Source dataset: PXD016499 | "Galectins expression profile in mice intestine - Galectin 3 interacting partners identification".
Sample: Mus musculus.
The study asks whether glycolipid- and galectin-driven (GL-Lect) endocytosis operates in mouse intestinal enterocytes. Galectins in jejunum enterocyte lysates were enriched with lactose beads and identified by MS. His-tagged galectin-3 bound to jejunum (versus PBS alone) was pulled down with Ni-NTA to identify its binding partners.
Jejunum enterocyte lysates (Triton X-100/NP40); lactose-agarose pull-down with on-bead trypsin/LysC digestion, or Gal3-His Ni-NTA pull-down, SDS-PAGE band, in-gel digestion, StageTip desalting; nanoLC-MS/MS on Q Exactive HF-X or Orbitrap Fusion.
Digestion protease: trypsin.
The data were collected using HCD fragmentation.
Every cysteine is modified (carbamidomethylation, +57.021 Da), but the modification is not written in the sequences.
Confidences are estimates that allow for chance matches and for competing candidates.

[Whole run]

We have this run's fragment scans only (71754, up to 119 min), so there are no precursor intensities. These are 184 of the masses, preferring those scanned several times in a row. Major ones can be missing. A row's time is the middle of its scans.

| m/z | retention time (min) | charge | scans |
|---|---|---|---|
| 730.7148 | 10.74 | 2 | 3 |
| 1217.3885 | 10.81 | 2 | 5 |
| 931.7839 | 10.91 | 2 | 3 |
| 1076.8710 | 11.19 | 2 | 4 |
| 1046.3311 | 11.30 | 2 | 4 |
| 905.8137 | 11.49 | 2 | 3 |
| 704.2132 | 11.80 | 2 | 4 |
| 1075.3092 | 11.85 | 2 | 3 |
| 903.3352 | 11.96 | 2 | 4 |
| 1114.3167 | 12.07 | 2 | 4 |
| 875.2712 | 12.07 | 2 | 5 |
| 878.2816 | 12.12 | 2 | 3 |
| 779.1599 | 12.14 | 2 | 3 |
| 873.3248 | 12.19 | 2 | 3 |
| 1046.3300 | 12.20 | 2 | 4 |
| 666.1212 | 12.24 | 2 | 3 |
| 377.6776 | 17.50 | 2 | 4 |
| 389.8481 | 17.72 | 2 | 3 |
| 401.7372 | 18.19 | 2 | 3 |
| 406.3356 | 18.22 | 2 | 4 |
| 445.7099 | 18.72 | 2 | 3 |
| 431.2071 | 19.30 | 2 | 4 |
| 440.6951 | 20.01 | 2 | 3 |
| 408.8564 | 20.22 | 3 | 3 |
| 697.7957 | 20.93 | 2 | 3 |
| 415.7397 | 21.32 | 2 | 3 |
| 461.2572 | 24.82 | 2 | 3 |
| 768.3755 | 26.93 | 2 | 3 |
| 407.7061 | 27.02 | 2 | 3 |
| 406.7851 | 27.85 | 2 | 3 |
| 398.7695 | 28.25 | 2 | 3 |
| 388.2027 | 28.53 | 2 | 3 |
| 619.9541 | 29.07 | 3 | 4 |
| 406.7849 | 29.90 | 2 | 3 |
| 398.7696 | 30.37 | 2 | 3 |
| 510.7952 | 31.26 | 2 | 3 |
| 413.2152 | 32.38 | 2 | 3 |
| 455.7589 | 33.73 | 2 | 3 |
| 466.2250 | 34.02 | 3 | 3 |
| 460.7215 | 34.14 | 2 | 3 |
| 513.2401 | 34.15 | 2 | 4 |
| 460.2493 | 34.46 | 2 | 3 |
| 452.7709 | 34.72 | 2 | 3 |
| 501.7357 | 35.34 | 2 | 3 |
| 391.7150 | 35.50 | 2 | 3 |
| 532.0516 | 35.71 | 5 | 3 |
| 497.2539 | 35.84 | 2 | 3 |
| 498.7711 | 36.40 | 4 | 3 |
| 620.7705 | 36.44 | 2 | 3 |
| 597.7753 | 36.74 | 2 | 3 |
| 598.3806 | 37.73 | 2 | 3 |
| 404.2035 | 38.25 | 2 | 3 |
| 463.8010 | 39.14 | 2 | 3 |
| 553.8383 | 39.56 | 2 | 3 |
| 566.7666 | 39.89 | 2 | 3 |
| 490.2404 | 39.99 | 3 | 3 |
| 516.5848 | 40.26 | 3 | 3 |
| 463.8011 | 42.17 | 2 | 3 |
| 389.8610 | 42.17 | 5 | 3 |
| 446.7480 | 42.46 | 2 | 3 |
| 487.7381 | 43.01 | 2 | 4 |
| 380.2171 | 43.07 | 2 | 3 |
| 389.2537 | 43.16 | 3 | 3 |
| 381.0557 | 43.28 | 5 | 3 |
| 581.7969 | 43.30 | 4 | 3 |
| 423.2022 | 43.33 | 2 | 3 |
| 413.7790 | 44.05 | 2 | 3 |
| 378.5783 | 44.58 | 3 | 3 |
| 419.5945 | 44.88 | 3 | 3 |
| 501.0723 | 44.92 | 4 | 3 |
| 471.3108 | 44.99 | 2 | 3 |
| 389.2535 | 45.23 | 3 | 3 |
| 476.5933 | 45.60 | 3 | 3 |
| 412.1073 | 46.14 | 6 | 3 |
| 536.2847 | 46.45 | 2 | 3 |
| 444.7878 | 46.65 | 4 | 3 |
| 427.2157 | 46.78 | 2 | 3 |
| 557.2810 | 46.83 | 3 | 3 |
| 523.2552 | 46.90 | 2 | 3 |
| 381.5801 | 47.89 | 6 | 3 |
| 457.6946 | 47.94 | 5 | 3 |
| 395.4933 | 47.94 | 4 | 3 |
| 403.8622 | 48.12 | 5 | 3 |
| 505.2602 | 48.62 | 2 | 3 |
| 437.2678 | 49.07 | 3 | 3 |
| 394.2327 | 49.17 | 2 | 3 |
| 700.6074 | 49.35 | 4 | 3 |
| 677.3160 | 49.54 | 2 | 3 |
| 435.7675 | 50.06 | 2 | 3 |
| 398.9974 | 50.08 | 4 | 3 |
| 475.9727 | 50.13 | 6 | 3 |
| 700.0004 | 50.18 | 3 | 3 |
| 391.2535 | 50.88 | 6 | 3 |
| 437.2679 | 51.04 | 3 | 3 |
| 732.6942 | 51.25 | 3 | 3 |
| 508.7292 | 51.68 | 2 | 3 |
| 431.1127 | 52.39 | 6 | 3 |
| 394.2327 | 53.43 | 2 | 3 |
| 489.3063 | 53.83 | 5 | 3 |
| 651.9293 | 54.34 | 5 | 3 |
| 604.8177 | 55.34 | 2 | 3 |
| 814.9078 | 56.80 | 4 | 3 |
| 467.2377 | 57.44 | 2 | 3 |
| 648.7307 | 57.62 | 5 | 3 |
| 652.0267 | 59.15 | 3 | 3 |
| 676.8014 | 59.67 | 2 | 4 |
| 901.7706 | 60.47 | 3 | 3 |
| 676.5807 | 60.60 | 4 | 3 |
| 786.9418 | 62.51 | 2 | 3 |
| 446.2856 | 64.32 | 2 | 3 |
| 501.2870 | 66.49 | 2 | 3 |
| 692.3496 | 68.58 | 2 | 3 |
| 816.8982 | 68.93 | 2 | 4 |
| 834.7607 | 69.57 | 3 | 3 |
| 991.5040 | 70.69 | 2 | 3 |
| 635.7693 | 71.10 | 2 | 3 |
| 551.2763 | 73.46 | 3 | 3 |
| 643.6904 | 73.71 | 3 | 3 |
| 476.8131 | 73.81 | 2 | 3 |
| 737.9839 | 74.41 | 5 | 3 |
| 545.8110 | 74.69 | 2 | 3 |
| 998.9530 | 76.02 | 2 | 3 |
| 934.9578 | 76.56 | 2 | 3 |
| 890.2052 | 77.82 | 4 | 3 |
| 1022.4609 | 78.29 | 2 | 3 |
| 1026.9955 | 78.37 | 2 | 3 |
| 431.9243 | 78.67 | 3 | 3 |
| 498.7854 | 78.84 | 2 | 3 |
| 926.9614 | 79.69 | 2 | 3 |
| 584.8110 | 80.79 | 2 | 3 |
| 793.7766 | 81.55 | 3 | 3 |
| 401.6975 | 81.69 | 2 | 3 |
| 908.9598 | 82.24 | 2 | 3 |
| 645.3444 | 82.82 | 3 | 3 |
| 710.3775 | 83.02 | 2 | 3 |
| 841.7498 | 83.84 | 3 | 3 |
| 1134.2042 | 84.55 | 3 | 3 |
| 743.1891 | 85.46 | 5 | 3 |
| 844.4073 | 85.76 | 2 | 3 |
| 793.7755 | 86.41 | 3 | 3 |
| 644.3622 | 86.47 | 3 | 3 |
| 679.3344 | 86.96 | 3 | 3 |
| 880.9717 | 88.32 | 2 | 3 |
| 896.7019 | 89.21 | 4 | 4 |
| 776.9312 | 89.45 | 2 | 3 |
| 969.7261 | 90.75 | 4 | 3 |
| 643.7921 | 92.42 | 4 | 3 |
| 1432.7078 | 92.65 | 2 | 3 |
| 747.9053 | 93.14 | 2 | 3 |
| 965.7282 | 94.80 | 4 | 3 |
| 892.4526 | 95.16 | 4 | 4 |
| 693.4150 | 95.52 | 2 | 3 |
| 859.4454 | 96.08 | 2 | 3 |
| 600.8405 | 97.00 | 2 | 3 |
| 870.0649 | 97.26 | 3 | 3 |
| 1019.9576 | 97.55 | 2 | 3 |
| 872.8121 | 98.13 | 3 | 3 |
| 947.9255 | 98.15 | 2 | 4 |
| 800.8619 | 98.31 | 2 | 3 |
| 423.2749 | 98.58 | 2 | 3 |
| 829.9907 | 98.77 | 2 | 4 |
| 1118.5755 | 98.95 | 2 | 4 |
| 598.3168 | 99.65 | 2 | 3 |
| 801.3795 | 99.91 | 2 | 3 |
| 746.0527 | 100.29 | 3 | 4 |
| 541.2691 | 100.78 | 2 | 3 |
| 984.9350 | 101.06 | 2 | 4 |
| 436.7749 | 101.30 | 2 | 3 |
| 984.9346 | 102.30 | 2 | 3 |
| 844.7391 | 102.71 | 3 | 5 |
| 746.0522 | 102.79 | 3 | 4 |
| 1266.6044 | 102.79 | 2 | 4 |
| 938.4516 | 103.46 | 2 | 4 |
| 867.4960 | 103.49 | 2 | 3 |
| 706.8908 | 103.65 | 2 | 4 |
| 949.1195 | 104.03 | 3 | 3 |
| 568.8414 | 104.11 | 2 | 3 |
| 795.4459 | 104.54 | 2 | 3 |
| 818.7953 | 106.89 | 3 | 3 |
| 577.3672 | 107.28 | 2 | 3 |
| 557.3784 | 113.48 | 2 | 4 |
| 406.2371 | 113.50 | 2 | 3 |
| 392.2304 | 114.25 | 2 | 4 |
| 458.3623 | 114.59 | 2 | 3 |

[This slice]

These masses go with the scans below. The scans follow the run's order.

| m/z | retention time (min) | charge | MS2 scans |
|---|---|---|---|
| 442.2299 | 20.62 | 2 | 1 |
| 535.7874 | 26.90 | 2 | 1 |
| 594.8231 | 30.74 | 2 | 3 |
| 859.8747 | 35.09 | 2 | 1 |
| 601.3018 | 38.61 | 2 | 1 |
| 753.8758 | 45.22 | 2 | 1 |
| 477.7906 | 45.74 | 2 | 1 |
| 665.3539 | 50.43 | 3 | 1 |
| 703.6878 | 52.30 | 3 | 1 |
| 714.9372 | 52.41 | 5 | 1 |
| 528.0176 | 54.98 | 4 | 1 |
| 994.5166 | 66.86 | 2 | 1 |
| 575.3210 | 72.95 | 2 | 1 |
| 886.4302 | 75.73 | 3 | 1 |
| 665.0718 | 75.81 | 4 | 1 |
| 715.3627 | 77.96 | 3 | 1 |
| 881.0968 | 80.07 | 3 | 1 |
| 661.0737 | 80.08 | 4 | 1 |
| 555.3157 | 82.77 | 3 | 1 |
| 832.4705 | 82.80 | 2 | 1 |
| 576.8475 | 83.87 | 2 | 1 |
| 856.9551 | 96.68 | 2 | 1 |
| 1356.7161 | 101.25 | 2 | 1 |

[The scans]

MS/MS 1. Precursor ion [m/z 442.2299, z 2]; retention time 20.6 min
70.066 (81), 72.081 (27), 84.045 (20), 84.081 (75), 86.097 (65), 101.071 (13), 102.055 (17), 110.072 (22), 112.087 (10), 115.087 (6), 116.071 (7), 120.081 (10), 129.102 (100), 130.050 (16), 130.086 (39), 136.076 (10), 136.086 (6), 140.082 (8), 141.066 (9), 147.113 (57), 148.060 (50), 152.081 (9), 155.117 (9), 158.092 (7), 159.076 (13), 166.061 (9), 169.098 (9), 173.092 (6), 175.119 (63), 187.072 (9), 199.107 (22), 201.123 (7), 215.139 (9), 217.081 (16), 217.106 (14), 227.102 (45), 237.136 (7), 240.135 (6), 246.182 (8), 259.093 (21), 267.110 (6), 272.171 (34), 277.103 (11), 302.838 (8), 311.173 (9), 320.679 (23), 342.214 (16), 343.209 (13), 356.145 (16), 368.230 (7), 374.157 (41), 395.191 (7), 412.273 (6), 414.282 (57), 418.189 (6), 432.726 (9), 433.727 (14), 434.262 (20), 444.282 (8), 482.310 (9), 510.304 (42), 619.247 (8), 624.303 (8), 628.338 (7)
Suggested sequence: KAAAPAPEE (prob. 98%)
Assigned peaks: [(70.07, "immonium P"), (84.05, "immonium E-H2O"), (84.08, "immonium K-NH3"), (102.06, "immonium E"), (130.05, "y(1)-H2O"), (148.06, "y(1)"), (240.14, "int AAP"), (259.09, "y(2)-H2O"), (277.10, "y(2)"), (311.17, "int AAAP"), (342.21, "b(4)"), (356.15, "y(3)-H2O"), (374.16, "y(3)"), (395.19, "int PAPE"), (482.31, "a(6)"), (510.30, "b(6)")]

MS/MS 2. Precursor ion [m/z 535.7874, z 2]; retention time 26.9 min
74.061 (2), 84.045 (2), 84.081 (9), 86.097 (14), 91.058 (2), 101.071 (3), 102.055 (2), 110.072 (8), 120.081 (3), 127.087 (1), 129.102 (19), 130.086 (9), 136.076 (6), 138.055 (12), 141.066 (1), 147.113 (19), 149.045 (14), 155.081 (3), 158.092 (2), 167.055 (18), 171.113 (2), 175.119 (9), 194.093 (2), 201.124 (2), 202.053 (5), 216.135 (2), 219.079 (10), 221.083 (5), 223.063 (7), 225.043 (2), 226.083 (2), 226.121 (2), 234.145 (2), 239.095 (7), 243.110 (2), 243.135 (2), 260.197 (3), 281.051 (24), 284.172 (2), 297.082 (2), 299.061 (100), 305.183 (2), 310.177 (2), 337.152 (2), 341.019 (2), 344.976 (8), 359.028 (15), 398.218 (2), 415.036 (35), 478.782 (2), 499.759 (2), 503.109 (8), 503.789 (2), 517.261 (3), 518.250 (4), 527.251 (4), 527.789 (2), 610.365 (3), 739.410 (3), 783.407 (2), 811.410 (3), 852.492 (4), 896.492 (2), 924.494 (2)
Suggested sequence: AM(ox)IEVINHK (prob. 99%)
Assigned peaks: [(84.05, "immonium E-H2O"), (84.08, "immonium K-NH3"), (86.10, "immonium L/I"), (102.06, "immonium E"), (110.07, "immonium H"), (129.10, "y(1)-H2O"), (130.09, "y(1)-NH3"), (147.11, "y(1)"), (155.08, "b(2)-CH4SO"), (219.08, "b(2)"), (284.17, "y(2)"), (398.22, "y(3)"), (503.79, "p-CH4SO++"), (610.37, "y(5)"), (739.41, "y(6)"), (852.49, "y(7)")]

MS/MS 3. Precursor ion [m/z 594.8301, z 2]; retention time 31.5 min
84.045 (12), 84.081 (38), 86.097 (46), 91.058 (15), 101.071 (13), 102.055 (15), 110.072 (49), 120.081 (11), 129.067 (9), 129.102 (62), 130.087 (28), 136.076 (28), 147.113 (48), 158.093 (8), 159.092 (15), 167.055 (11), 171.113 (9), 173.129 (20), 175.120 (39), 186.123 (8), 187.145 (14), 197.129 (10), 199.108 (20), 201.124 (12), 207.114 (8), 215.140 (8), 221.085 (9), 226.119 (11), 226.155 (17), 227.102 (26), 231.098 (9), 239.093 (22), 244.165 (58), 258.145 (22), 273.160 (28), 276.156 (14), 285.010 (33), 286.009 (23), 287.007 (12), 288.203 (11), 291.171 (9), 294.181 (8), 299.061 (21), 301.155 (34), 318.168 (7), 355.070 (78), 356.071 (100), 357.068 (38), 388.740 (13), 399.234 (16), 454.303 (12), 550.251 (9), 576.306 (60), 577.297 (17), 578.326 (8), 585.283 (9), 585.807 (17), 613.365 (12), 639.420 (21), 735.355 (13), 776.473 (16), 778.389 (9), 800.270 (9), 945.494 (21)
Suggested sequence: (+26)-EAWHGKPLPK (prob. 65%)
Assigned peaks: [(84.05, "immonium E-H2O"), (84.08, "immonium K-NH3"), (86.10, "immonium L/I"), (102.06, "immonium E"), (110.07, "immonium H"), (129.10, "y(1)-H2O"), (130.09, "y(1)-NH3"), (147.11, "y(1)"), (159.09, "immonium W"), (199.11, "a(2)"), (226.16, "y(2)-H2O"), (227.10, "b(2)"), (244.17, "y(2)"), (388.74, "y(7)++"), (454.30, "y(4)"), (639.42, "y(6)"), (735.36, "b(6)"), (776.47, "y(7)"), (945.49, "b(8)")]

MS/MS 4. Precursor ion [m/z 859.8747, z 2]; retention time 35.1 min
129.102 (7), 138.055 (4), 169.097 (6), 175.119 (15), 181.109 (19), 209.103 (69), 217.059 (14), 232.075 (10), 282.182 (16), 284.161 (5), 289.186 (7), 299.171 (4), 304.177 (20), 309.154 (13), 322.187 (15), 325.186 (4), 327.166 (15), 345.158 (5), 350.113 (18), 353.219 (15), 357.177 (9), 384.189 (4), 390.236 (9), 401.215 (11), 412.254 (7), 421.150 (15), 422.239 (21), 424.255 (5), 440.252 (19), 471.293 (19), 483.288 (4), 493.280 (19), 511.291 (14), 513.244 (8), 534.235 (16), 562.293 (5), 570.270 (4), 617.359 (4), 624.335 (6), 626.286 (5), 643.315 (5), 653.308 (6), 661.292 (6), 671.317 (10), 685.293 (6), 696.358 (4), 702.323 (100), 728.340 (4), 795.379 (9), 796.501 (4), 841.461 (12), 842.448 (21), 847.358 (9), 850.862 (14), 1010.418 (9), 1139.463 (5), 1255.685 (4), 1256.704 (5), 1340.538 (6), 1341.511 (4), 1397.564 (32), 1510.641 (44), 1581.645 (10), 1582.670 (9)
Suggested sequence: HAIGSNEYGEMEPER (prob. 99%)
Assigned peaks: [(175.12, "y(1)"), (181.11, "a(2)"), (209.10, "b(2)"), (304.18, "b(3)-H2O"), (322.19, "b(3)"), (384.19, "y(3)-NH3"), (401.22, "y(3)"), (661.29, "y(5)"), (847.36, "y(7)"), (850.86, "p-H2O++"), (1010.42, "y(8)"), (1139.46, "y(9)"), (1340.54, "y(11)"), (1397.56, "y(12)"), (1510.64, "y(13)")]

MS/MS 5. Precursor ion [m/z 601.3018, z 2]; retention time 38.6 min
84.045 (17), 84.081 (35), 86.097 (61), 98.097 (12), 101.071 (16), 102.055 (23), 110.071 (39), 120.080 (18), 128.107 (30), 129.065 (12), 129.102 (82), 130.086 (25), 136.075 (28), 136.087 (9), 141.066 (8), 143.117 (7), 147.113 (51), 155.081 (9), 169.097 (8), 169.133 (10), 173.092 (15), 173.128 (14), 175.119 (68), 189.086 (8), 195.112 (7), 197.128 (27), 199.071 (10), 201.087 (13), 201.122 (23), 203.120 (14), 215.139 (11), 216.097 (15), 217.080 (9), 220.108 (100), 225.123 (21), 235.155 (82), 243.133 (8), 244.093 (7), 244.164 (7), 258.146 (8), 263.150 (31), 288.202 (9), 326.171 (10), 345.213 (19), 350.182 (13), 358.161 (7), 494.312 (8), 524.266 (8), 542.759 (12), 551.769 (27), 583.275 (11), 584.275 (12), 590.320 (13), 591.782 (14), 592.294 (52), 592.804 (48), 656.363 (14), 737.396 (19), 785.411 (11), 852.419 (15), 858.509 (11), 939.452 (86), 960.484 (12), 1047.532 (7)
Suggested sequence: (+26)-VHSDFTAAATR (prob. 60%)
Assigned peaks: [(98.10, "a(1)"), (110.07, "immonium H"), (120.08, "immonium F"), (175.12, "y(1)"), (235.16, "a(2)"), (263.15, "b(2)"), (350.18, "b(3)"), (590.32, "y(6)"), (592.29, "p-H2O++"), (737.40, "y(7)"), (852.42, "y(8)"), (939.45, "y(9)")]

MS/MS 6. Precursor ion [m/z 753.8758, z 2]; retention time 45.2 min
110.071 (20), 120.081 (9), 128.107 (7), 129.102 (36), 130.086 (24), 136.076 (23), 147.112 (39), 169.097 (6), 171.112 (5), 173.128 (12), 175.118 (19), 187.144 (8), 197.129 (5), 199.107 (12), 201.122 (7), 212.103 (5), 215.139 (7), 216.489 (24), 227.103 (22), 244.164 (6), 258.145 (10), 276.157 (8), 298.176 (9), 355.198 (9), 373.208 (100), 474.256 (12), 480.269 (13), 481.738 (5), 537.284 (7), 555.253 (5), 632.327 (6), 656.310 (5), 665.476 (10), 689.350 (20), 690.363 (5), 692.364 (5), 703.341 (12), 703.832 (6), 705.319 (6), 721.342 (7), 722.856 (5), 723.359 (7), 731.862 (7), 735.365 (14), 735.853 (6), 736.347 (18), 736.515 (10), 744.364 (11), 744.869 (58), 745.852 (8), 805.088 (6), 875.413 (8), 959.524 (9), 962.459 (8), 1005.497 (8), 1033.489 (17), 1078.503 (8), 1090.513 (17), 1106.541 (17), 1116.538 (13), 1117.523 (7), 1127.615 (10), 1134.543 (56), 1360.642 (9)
Suggested sequence: (ac)-LYDRDVASATPEK (prob. 80%)
Assigned peaks: [(128.11, "a(1)"), (129.10, "y(1)-H2O"), (130.09, "y(1)-NH3"), (136.08, "immonium Y"), (147.11, "y(1)"), (171.11, "int VA"), (199.11, "int TP"), (227.10, "int PE"), (258.15, "y(2)-H2O"), (276.16, "y(2)"), (355.20, "y(3)-H2O"), (373.21, "y(3)"), (474.26, "y(4)"), (481.74, "b(8)++"), (537.28, "y(10)++"), (632.33, "y(6)"), (705.32, "b(5)"), (744.87, "p-H2O++"), (875.41, "b(7)"), (962.46, "b(8)"), (1005.50, "a(9)"), (1033.49, "b(9)"), (1116.54, "b(10)-H2O"), (1117.52, "b(10)-NH3"), (1134.54, "b(10)"), (1360.64, "b(12)")]

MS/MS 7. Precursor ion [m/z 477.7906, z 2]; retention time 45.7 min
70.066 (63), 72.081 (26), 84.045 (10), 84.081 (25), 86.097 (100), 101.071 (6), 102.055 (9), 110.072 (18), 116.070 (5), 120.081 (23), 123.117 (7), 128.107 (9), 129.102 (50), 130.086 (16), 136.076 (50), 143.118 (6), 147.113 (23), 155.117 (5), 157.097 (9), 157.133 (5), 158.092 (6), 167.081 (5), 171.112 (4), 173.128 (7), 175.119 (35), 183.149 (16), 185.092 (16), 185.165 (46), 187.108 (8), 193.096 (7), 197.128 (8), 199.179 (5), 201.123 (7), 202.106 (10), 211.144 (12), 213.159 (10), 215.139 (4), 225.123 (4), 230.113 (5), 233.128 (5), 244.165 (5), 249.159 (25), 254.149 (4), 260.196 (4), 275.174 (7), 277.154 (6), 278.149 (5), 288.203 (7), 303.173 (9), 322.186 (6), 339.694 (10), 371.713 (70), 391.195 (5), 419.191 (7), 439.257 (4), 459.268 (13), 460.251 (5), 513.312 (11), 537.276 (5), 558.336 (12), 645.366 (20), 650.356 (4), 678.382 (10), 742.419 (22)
Suggested sequence: LVPSVNGIR (prob. 99%)
Assigned peaks: [(70.07, "immonium P"), (72.08, "immonium V"), (86.10, "immonium L/I"), (143.12, "int GI-CO"), (157.10, "int PS-CO"), (158.09, "y(1)-NH3"), (167.08, "int PS-H2O"), (171.11, "int GI"), (175.12, "y(1)"), (185.09, "int PS"), (185.17, "a(2)"), (187.11, "int SV"), (197.13, "int VP"), (213.16, "b(2)"), (288.20, "y(2)"), (371.71, "y(7)++"), (459.27, "y(4)"), (558.34, "y(5)"), (645.37, "y(6)"), (650.36, "b(7)-NH3"), (742.42, "y(7)")]

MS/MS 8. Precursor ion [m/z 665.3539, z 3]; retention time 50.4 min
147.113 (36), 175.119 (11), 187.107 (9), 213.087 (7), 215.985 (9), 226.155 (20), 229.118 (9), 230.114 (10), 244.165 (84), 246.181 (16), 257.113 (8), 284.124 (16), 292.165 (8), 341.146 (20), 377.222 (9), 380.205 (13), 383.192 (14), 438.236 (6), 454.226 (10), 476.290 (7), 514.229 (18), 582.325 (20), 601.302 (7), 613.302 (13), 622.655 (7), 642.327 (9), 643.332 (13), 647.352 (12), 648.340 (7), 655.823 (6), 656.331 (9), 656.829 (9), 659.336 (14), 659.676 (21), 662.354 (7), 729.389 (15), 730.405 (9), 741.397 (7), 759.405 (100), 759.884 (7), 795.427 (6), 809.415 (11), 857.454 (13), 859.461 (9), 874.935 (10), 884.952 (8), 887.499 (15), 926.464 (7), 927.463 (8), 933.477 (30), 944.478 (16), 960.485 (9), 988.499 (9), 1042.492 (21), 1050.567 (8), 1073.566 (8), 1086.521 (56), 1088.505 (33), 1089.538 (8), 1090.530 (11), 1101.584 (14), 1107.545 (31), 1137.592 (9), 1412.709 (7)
Suggested sequence: KPDQIFQSYKPGEVMVK (prob. 99%)
Assigned peaks: [(147.11, "y(1)"), (213.09, "int PD"), (226.16, "b(2)"), (229.12, "int EV"), (246.18, "y(2)"), (284.12, "int PGE"), (292.17, "int YK"), (341.15, "int PDQ"), (377.22, "y(3)"), (380.21, "y(7)++"), (383.19, "int PGEV"), (454.23, "int PDQI"), (476.29, "y(4)"), (514.23, "int PGEVM"), (582.33, "b(5)"), (601.30, "int PDQIF"), (613.30, "int PGEVMV"), (622.66, "y(16)+++"), (659.68, "p-NH3+++"), (662.35, "y(6)"), (729.39, "b(6)"), (741.40, "y(7)-H2O"), (759.41, "y(7)"), (759.88, "b(13)++"), (809.42, "b(14)++"), (857.45, "b(7)"), (874.94, "b(15)++"), (884.95, "y(15)++"), (887.50, "y(8)"), (926.46, "b(8)-H2O"), (927.46, "b(8)-NH3"), (933.48, "y(16)++"), (944.48, "b(8)"), (1050.57, "y(9)"), (1089.54, "b(9)-H2O"), (1090.53, "b(9)-NH3"), (1107.55, "b(9)"), (1137.59, "y(10)"), (1412.71, "y(12)")]

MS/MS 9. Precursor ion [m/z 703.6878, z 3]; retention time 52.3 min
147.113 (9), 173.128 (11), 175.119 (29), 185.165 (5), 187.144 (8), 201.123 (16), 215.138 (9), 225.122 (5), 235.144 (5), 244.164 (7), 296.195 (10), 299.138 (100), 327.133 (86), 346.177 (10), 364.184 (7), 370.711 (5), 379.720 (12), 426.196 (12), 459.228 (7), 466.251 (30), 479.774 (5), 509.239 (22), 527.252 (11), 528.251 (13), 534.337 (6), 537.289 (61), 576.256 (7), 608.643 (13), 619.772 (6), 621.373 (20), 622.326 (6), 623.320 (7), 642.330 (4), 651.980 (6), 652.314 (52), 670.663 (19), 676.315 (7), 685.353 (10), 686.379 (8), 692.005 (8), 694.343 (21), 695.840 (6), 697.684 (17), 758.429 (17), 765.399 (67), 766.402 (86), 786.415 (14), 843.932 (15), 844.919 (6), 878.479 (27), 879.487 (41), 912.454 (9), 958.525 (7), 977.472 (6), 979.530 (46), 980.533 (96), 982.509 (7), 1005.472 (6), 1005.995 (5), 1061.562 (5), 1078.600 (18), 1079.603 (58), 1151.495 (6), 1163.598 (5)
Suggested sequence: VGEHN(deam)GGRDLDSLHSFVLR (prob. 99%)
Assigned peaks: [(175.12, "y(1)"), (370.71, "y(6)-H2O++"), (379.72, "y(6)++"), (479.77, "y(8)++"), (534.34, "y(4)"), (537.29, "y(9)++"), (576.26, "b(11)++"), (608.64, "y(16)+++"), (619.77, "b(12)++"), (621.37, "y(5)"), (642.33, "y(11)-H2O++"), (670.66, "y(18)+++"), (676.32, "b(13)++"), (697.68, "p-H2O+++"), (758.43, "y(6)"), (786.42, "y(14)++"), (843.93, "y(15)++"), (912.45, "y(16)++"), (1151.50, "b(11)")]

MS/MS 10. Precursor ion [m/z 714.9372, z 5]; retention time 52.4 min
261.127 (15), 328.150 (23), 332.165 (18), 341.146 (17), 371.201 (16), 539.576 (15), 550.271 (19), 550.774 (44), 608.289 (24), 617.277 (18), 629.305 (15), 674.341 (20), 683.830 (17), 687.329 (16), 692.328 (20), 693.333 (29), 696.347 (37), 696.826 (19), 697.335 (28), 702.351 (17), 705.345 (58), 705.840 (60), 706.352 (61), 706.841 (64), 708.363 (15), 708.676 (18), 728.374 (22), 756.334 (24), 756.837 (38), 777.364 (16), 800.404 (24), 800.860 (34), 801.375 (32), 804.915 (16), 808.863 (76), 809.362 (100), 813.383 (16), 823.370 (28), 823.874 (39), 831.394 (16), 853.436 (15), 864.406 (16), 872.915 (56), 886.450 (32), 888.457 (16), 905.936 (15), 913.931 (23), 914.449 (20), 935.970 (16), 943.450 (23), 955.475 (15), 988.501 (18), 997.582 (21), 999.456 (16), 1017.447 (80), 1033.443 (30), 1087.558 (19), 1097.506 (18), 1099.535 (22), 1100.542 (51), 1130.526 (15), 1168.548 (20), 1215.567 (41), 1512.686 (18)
Suggested sequence: IVHHTSFEM(ox)M(ox)KENPLVNYTHLPTAMMDHSK (prob. 90%)
Assigned peaks: [(341.15, "int ENP"), (371.20, "y(3)"), (539.58, "b(13)+++"), (617.28, "y(5)"), (687.33, "b(11)++"), (808.86, "b(13)++"), (809.36, "b(13)++ M+1"), (823.37, "y(14)++"), (823.87, "y(14)++ M+1"), (864.41, "y(15)-NH3++"), (872.92, "y(15)++"), (913.93, "b(15)++"), (999.46, "y(9)-H2O"), (1017.45, "y(9)"), (1099.54, "y(19)++"), (1130.53, "y(10)")]

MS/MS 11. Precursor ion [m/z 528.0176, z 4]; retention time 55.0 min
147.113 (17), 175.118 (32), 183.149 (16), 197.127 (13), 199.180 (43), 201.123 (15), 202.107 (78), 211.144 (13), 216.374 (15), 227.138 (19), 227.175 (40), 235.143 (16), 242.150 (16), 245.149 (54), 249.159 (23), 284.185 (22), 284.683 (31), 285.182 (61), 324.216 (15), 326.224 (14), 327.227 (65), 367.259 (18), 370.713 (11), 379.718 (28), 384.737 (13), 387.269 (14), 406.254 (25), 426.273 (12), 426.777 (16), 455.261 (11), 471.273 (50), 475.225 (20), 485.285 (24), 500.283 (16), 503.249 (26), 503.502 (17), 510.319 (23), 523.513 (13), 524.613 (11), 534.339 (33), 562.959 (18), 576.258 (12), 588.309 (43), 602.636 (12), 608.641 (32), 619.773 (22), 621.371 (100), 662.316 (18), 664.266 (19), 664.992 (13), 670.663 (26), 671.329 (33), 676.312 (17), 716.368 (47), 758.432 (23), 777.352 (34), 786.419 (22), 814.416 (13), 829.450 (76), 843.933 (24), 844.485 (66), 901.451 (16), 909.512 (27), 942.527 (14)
Same neutral mass as scan 9, in a different charge state, but 3 min later. Recurring here: that scan's y(4), y(5), y(6), y(6)++, y(14)++, y(15)++, y(16)+++ and y(18)+++.
Suggested sequence: VGEHN(deam)GGRDLDSLHSFVLR (prob. 95%)
Assigned peaks: [(175.12, "y(1)"), (370.71, "y(6)-H2O++"), (379.72, "y(6)++"), (387.27, "y(3)"), (503.25, "y(18)++++"), (503.50, "y(18)++++ M+1"), (523.51, "p-H2O++++"), (524.61, "y(14)+++"), (534.34, "y(4)"), (562.96, "y(15)+++"), (576.26, "b(11)++"), (608.64, "y(16)+++"), (619.77, "b(12)++"), (621.37, "y(5)"), (670.66, "y(18)+++"), (676.31, "b(13)++"), (758.43, "y(6)"), (786.42, "y(14)++"), (843.93, "y(15)++")]

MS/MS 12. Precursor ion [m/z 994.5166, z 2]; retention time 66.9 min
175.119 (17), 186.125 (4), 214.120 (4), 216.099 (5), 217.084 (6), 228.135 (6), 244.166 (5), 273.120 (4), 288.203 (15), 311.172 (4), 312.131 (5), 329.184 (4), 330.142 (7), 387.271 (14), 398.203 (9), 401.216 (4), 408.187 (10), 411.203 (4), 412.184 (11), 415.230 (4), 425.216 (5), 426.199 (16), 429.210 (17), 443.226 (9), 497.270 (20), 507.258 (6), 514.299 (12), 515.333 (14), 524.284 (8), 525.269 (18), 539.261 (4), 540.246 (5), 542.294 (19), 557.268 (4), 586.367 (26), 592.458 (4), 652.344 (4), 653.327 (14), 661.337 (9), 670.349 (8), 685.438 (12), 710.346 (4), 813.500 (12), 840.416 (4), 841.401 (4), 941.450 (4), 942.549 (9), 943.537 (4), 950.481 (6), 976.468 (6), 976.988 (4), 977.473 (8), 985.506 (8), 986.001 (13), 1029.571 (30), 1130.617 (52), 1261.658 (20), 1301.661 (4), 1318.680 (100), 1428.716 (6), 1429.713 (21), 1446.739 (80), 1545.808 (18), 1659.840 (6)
Suggested sequence: IGGTNVQGMTSEQVAQVLR (prob. 99%)
Assigned peaks: [(175.12, "y(1)"), (186.13, "int NV-CO"), (214.12, "int NV"), (216.10, "int TN"), (217.08, "int SE"), (228.14, "b(3)"), (273.12, "int GTN"), (288.20, "y(2)"), (311.17, "b(4)-H2O"), (329.18, "b(4)"), (330.14, "int GGTN"), (387.27, "y(3)"), (415.23, "a(5)"), (425.22, "b(5)-H2O"), (426.20, "b(5)-NH3"), (443.23, "b(5)"), (514.30, "a(6)"), (515.33, "y(4)"), (524.28, "b(6)-H2O"), (525.27, "b(6)-NH3"), (542.29, "b(6)"), (586.37, "y(5)"), (652.34, "b(7)-H2O"), (653.33, "b(7)-NH3"), (670.35, "b(7)"), (685.44, "y(6)"), (710.35, "b(8)-NH3"), (813.50, "y(7)"), (941.45, "b(10)-H2O"), (985.51, "p-H2O++"), (986.00, "p-NH3++"), (1029.57, "y(9)"), (1130.62, "y(10)"), (1261.66, "y(11)"), (1301.66, "y(12)-NH3"), (1318.68, "y(12)"), (1428.72, "y(13)-H2O"), (1429.71, "y(13)-NH3"), (1446.74, "y(13)"), (1545.81, "y(14)"), (1659.84, "y(15)")]

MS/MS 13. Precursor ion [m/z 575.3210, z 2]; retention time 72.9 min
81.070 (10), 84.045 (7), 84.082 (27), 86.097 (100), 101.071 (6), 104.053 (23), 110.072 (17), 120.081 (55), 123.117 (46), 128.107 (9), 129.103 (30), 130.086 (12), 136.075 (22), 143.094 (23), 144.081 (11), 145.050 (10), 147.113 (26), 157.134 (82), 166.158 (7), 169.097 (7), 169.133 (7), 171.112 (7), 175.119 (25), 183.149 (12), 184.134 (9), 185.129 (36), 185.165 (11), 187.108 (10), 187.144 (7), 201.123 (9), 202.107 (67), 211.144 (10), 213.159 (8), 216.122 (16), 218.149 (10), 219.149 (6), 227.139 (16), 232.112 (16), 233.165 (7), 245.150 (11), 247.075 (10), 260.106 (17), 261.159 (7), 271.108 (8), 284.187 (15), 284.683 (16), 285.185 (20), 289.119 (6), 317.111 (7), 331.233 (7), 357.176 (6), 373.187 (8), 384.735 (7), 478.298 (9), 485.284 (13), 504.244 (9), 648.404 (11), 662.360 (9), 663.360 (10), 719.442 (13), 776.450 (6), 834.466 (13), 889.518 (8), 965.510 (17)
Suggested sequence: AIMDAGIFIAK (prob. 99%)
Assigned peaks: [(84.08, "immonium K-NH3"), (86.10, "immonium L/I"), (104.05, "immonium M"), (120.08, "immonium F"), (129.10, "y(1)-H2O"), (130.09, "y(1)-NH3"), (147.11, "y(1)"), (157.13, "a(2)"), (185.13, "b(2)"), (201.12, "y(2)-NH3"), (218.15, "y(2)"), (331.23, "y(3)"), (357.18, "int DAGI"), (478.30, "y(4)"), (648.40, "y(6)"), (719.44, "y(7)"), (834.47, "y(8)"), (965.51, "y(9)")]

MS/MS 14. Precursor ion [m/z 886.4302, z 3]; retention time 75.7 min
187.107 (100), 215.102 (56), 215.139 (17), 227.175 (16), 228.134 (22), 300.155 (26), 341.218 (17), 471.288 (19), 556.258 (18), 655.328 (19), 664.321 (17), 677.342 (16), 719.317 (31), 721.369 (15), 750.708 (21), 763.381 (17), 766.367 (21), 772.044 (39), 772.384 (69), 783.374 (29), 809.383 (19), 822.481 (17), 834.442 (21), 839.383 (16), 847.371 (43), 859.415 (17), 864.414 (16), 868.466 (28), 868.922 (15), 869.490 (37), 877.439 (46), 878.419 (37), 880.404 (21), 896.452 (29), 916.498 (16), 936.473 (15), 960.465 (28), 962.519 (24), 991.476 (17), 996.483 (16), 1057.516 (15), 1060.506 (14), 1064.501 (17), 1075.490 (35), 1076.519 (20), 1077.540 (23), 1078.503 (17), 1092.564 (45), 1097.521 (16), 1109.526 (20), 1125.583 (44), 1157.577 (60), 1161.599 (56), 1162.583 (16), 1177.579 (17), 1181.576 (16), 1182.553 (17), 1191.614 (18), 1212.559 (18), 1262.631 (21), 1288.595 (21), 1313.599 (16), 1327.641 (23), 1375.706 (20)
Suggested sequence: DVEPPEHFILKNYDIQYFSM(ox)R (prob. 99%)
Assigned peaks: [(187.11, "a(2)"), (215.10, "b(2)"), (556.26, "y(4)"), (719.32, "y(5)"), (721.37, "int PPEHFI"), (772.04, "y(18)+++"), (772.38, "y(18)+++ M+1"), (783.37, "b(13)-NH3++"), (847.37, "y(6)"), (960.47, "y(7)"), (1060.51, "y(16)++"), (1064.50, "b(9)"), (1075.49, "y(8)"), (1157.58, "y(18)++"), (1177.58, "b(10)"), (1262.63, "y(20)-H2O++"), (1288.60, "y(10)-CH4SO")]

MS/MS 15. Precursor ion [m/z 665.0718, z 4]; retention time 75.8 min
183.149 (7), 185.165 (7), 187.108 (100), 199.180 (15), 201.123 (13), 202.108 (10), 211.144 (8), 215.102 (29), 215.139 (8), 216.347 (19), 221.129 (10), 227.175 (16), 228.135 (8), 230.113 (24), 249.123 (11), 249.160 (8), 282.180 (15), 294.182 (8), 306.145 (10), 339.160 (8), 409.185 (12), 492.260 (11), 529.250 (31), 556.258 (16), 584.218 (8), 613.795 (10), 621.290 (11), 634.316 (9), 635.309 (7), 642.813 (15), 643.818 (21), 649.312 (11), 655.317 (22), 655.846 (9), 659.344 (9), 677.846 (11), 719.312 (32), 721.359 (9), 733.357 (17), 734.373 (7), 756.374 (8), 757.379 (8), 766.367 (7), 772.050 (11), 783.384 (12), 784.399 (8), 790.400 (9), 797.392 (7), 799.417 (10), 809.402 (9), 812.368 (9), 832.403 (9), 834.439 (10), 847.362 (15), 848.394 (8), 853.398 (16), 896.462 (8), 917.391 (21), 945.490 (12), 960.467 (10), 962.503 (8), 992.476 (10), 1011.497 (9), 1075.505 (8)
The same neutral mass as scan 14, in a different charge state and at about the same time. Recurring here: that scan's b(2), y(4), y(5), y(6), y(7), y(8) and y(18)+++.
Suggested sequence: DVEPPEHFILKNYDIQYFSM(ox)R (prob. 90%)
Assigned peaks: [(187.11, "a(2)"), (215.10, "b(2)"), (409.19, "y(3)"), (492.26, "y(4)-CH4SO"), (529.25, "y(8)-H2O++"), (556.26, "y(4)"), (655.32, "y(5)-CH4SO"), (719.31, "y(5)"), (772.05, "y(18)+++"), (783.38, "b(13)-NH3++"), (797.39, "y(12)++"), (847.36, "y(6)"), (896.46, "y(7)-CH4SO"), (960.47, "y(7)"), (1011.50, "y(8)-CH4SO"), (1075.51, "y(8)")]

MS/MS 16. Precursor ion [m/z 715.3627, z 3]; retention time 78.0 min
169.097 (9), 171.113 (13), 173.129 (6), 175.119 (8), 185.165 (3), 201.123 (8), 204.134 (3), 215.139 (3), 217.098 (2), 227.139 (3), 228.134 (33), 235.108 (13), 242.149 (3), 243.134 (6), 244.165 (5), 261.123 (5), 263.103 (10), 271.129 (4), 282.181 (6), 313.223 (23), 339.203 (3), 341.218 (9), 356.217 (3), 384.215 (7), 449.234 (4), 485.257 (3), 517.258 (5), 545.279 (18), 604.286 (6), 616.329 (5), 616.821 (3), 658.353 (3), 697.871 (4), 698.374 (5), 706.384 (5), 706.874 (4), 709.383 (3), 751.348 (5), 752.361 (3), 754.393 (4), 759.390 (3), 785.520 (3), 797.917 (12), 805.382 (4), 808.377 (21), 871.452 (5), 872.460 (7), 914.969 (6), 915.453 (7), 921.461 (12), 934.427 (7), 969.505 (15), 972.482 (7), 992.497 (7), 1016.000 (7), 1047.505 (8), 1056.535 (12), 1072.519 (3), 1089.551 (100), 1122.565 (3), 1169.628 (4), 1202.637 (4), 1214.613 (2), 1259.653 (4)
Suggested sequence: LSDSFSLYPQFMFHLRR (prob. 90%)
Assigned peaks: [(173.13, "a(2)"), (175.12, "y(1)"), (201.12, "b(2)"), (616.33, "y(9)++"), (797.92, "y(12)++"), (871.45, "y(13)++"), (914.97, "y(14)++"), (972.48, "y(15)++"), (1016.00, "y(16)++"), (1214.61, "y(9)-NH3")]
Probably mixed in: AVGIPALGFSPMNR [z=2] - b(2) 171.11, b(3) 228.13, b(4) 341.22, y(4) 517.26, y(5) 604.29, y(7) 808.38, y(8) 921.46, y(9) 992.50, y(10) 1089.55, y(11) 1202.64, y(12) 1259.65

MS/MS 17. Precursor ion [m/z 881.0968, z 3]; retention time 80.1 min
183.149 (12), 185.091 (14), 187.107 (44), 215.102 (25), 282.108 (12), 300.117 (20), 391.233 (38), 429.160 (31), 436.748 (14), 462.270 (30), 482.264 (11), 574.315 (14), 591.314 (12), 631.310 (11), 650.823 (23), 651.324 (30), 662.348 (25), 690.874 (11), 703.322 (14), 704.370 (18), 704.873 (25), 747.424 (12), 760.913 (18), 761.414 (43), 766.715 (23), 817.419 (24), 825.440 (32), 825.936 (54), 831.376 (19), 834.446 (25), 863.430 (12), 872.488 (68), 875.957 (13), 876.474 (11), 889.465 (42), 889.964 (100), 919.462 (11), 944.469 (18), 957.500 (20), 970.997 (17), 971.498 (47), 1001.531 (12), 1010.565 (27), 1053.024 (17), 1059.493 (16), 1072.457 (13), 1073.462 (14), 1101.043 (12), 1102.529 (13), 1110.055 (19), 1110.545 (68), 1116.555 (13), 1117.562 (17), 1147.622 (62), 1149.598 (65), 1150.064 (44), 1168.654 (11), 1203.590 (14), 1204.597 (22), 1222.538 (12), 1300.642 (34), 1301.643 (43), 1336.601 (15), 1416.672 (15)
Relative to scan 15, this peptide measures about 15.99 Da lighter. The peaks in common include scan 15's b(2). Shifted by that mass, divided by the ion's charge: that scan's y(5) to 703.32, y(6) to 831.38, y(7) to 944.47, y(8) to 1059.49, y(18)+++ to 766.72.
Suggested sequence: DVEPPEHFILKNYDIQYFSMR (prob. 90%)
Assigned peaks: [(187.11, "a(2)"), (215.10, "b(2)"), (703.32, "y(5)"), (766.72, "y(18)+++"), (831.38, "y(6)"), (919.46, "y(14)++"), (944.47, "y(7)"), (1059.49, "y(8)"), (1101.04, "y(17)++"), (1116.56, "b(18)-NH3++"), (1222.54, "y(9)"), (1336.60, "y(10)")]
Probably mixed in: RIEVEQALAHPYLEQYYDPSDEPIAEAPFK [z=4] - y(3) 391.23, y(4) 462.27, y(5) 591.31, y(6) 662.35, y(8) 872.49, y(9) 1001.53, b(9) 1010.57, b(10) 1147.62, y(11) 1203.59, y(12) 1300.64

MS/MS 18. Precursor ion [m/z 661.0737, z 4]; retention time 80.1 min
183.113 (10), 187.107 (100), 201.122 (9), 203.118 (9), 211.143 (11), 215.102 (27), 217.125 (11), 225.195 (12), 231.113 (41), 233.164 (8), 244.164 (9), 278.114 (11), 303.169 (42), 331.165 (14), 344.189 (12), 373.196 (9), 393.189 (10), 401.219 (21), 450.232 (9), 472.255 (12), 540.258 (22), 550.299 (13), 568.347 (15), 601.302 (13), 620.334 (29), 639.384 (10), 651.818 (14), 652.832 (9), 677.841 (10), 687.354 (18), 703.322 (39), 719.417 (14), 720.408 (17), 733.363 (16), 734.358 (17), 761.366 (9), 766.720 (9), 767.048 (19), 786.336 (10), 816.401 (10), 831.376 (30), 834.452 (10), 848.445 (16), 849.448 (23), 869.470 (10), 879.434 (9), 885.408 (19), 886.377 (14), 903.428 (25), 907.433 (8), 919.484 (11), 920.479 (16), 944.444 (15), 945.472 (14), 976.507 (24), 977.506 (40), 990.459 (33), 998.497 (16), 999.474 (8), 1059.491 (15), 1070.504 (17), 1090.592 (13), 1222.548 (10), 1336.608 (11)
Same neutral mass as scan 17, in a different charge state and at about the same time. Recurring here: that scan's b(2), y(5), y(6), y(8), y(9), y(10) and y(18)+++.
Suggested sequence: DVEPPEHFILKNYDIQYFSMR (prob. 99%)
Assigned peaks: [(187.11, "a(2)"), (215.10, "b(2)"), (393.19, "y(3)"), (540.26, "y(4)"), (703.32, "y(5)"), (734.36, "y(17)+++"), (766.72, "y(18)+++"), (767.05, "y(18)+++ M+1"), (786.34, "b(7)-H2O"), (831.38, "y(6)"), (919.48, "y(14)++"), (1059.49, "y(8)"), (1222.55, "y(9)"), (1336.61, "y(10)")]

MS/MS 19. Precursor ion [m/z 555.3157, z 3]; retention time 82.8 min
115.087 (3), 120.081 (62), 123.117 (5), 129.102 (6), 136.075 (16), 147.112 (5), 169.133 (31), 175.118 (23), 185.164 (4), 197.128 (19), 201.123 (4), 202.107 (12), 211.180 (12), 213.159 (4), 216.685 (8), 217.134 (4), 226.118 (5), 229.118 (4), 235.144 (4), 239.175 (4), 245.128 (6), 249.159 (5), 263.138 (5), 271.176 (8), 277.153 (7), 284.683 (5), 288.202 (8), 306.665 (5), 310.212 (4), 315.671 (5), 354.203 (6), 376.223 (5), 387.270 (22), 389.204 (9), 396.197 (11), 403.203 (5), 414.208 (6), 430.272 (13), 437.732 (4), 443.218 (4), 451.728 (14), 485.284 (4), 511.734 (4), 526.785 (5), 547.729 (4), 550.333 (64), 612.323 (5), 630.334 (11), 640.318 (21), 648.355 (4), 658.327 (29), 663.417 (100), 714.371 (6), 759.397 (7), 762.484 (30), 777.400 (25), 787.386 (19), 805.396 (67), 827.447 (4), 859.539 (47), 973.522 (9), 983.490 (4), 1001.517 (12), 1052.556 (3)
Suggested sequence: EQRPFFPVLYVIR (prob. 99%)
Assigned peaks: [(120.08, "immonium F"), (136.08, "immonium Y"), (169.13, "int PV-CO"), (175.12, "y(1)"), (185.16, "int VL-CO"), (197.13, "int PV"), (213.16, "int VL"), (217.13, "int PF-CO"), (235.14, "int YV-CO"), (245.13, "int PF"), (249.16, "int LY-CO"), (263.14, "int YV"), (271.18, "y(2)-NH3"), (277.15, "int LY"), (288.20, "y(2)"), (310.21, "int PVL"), (376.22, "int VLY"), (387.27, "y(3)"), (396.20, "b(3)-H2O"), (403.20, "b(6)++"), (414.21, "b(3)"), (430.27, "y(7)++"), (443.22, "b(7)-NH3++"), (451.73, "b(7)++"), (550.33, "y(4)"), (630.33, "b(10)-H2O++"), (640.32, "b(5)-H2O"), (658.33, "b(5)"), (663.42, "y(5)"), (762.48, "y(6)"), (777.40, "a(6)"), (787.39, "b(6)-H2O"), (805.40, "b(6)"), (859.54, "y(7)"), (973.52, "a(8)"), (1001.52, "b(8)")]

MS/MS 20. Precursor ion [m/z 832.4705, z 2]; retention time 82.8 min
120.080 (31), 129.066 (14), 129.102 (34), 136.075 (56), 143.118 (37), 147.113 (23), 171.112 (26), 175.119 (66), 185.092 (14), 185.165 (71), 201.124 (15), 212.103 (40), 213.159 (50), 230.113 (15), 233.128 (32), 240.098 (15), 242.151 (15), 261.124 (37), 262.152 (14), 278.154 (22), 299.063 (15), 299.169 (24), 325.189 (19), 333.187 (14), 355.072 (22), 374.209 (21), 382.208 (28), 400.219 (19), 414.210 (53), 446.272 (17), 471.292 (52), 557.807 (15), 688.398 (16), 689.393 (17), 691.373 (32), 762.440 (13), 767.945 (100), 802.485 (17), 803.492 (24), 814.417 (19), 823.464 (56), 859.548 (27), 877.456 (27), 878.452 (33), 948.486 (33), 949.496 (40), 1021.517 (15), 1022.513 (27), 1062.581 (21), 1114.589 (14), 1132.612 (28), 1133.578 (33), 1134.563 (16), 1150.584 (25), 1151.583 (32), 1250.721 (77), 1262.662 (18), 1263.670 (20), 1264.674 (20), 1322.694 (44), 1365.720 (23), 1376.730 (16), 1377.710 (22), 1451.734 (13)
The same neutral mass as scan 19, in a different charge state and at about the same time. Recurring here: scan 19's b(3), y(1) and y(7).
Suggested sequence: EQRPFFPVLYVIR (prob. 98%)
Assigned peaks: [(120.08, "immonium F"), (136.08, "immonium Y"), (175.12, "y(1)"), (230.11, "a(2)"), (240.10, "b(2)-H2O"), (414.21, "b(3)"), (557.81, "b(9)++"), (767.95, "y(12)++"), (823.46, "p-H2O++"), (859.55, "y(7)"), (1114.59, "b(9)"), (1250.72, "y(10)"), (1376.73, "b(11)")]

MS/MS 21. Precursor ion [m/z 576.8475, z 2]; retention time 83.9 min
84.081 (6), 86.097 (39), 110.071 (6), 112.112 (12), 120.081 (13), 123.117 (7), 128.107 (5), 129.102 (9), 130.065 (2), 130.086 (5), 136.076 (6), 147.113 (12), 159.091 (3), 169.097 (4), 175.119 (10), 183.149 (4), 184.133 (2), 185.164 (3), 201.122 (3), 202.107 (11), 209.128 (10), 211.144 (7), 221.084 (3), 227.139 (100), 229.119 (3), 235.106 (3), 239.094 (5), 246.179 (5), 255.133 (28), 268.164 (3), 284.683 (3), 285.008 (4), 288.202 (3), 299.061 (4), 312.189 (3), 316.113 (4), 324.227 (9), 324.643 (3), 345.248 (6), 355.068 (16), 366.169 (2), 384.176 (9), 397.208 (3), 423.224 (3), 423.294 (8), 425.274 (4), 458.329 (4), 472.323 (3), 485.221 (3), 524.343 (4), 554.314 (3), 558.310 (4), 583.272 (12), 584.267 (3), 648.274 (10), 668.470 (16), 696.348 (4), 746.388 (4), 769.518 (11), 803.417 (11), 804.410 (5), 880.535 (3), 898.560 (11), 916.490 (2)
Suggested sequence: (+26)-DLETPIIVVK (prob. 85%)
Assigned peaks: [(84.08, "immonium K-NH3"), (86.10, "immonium L/I"), (129.10, "y(1)-H2O"), (130.09, "y(1)-NH3"), (147.11, "y(1)"), (183.15, "int PI-CO"), (211.14, "int PI"), (227.14, "a(2)"), (246.18, "y(2)"), (255.13, "b(2)"), (312.19, "int TPI"), (324.23, "int PII"), (345.25, "y(3)"), (366.17, "b(3)-H2O"), (384.18, "b(3)"), (423.29, "int PIIV"), (425.27, "int TPII"), (458.33, "y(4)"), (485.22, "b(4)"), (668.47, "y(6)"), (769.52, "y(7)"), (898.56, "y(8)")]

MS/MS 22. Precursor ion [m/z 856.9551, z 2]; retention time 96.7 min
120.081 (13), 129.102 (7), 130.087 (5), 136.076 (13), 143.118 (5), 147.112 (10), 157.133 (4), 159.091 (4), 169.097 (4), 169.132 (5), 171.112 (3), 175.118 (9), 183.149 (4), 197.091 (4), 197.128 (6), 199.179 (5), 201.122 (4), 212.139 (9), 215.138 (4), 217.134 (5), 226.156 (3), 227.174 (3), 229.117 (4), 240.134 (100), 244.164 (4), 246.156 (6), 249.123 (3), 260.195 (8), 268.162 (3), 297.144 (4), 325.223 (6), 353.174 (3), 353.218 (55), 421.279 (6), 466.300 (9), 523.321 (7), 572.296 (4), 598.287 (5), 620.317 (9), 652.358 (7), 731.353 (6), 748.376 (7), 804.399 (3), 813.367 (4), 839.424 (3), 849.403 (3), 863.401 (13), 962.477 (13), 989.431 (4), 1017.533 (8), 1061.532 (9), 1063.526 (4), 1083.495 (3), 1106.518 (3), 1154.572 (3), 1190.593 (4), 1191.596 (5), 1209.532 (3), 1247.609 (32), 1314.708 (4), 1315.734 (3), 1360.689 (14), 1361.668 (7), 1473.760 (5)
Suggested sequence: (+26)-VNIIGEVVDQGSTDLK (prob. 90%)
Assigned peaks: [(129.10, "y(1)-H2O"), (130.09, "y(1)-NH3"), (143.12, "int IG-CO"), (147.11, "y(1)"), (171.11, "int IG"), (199.18, "int II-CO"), (201.12, "int EV-CO"), (212.14, "a(2)"), (227.17, "int II"), (229.12, "int EV"), (240.13, "b(2)"), (260.20, "y(2)"), (325.22, "a(3)"), (353.22, "b(3)"), (466.30, "b(4)"), (523.32, "b(5)"), (620.32, "y(6)"), (652.36, "b(6)"), (731.35, "y(7)-NH3"), (748.38, "y(7)"), (863.40, "y(8)"), (962.48, "y(9)"), (1061.53, "y(10)"), (1190.59, "y(11)"), (1191.60, "y(11) M+1"), (1247.61, "y(12)"), (1360.69, "y(13)"), (1473.76, "y(14)")]

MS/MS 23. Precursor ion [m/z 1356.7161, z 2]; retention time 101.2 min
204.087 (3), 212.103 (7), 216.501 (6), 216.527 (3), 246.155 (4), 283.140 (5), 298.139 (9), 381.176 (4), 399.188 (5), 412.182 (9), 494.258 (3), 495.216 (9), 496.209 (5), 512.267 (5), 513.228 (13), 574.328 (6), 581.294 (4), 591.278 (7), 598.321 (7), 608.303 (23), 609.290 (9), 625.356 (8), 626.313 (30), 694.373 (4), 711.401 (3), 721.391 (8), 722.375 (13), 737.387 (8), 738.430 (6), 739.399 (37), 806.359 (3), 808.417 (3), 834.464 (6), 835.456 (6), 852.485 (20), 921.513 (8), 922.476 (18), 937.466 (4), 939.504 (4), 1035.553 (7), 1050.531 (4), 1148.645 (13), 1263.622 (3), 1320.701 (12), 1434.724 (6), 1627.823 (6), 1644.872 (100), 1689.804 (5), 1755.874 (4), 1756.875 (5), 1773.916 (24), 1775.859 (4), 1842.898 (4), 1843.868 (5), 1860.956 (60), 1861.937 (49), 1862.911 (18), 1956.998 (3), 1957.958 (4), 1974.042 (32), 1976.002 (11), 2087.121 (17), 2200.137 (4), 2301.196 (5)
Suggested sequence: NPAETLLLSEPLNGDLLGQYSQLAR (prob. 99%)
Assigned peaks: [(212.10, "b(2)"), (246.16, "y(2)"), (283.14, "b(3)"), (298.14, "int PAE"), (399.19, "int PAET"), (412.18, "b(4)"), (495.22, "b(5)-H2O"), (496.21, "b(5)-NH3"), (513.23, "b(5)"), (574.33, "y(5)"), (598.32, "a(6)"), (608.30, "b(6)-H2O"), (609.29, "b(6)-NH3"), (625.36, "int PAETLL"), (626.31, "b(6)"), (711.40, "a(7)"), (721.39, "b(7)-H2O"), (722.38, "b(7)-NH3"), (737.39, "y(6)"), (739.40, "b(7)"), (834.46, "b(8)-H2O"), (835.46, "b(8)-NH3"), (852.49, "b(8)"), (921.51, "b(9)-H2O"), (922.48, "y(8)"), (939.50, "b(9)"), (1035.55, "y(9)"), (1050.53, "b(10)-H2O"), (1148.65, "y(10)"), (1320.70, "y(12)"), (1434.72, "y(13)"), (1627.82, "y(15)-NH3"), (1644.87, "y(15)"), (1755.87, "y(16)-H2O"), (1756.88, "y(16)-NH3"), (1773.92, "y(16)"), (1860.96, "y(17)"), (1957.00, "y(18)-NH3"), (1974.04, "y(18)"), (1976.00, "b(19)"), (2087.12, "y(19)")]

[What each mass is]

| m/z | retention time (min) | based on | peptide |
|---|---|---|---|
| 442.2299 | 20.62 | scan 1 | KAAAPAPEE |
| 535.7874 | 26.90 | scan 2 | AM(ox)IEVINHK |
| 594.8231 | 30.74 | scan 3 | (+26)-EAWHGKPLPK (uncertain) |
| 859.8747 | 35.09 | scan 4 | HAIGSNEYGEMEPER |
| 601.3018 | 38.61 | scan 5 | (+26)-VHSDFTAAATR (uncertain) |
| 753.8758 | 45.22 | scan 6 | (ac)-LYDRDVASATPEK (uncertain) |
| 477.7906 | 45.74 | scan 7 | LVPSVNGIR |
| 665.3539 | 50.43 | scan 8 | KPDQIFQSYKPGEVMVK |
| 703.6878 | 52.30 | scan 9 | VGEHN(deam)GGRDLDSLHSFVLR |
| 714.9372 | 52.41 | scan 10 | IVHHTSFEM(ox)M(ox)KENPLVNYTHLPTAMMDHSK |
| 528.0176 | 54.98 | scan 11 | VGEHN(deam)GGRDLDSLHSFVLR |
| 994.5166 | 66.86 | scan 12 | IGGTNVQGMTSEQVAQVLR |
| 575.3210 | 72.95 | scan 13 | AIMDAGIFIAK |
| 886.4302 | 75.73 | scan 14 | DVEPPEHFILKNYDIQYFSM(ox)R |
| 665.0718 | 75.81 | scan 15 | DVEPPEHFILKNYDIQYFSM(ox)R |
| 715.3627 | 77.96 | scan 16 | LSDSFSLYPQFMFHLRR |
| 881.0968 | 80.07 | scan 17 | DVEPPEHFILKNYDIQYFSMR |
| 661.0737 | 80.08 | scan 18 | DVEPPEHFILKNYDIQYFSMR |
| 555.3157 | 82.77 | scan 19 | EQRPFFPVLYVIR |
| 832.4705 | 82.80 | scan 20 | EQRPFFPVLYVIR |
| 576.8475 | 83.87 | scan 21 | (+26)-DLETPIIVVK |
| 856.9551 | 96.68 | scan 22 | (+26)-VNIIGEVVDQGSTDLK |
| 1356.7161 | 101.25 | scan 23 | NPAETLLLSEPLNGDLLGQYSQLAR |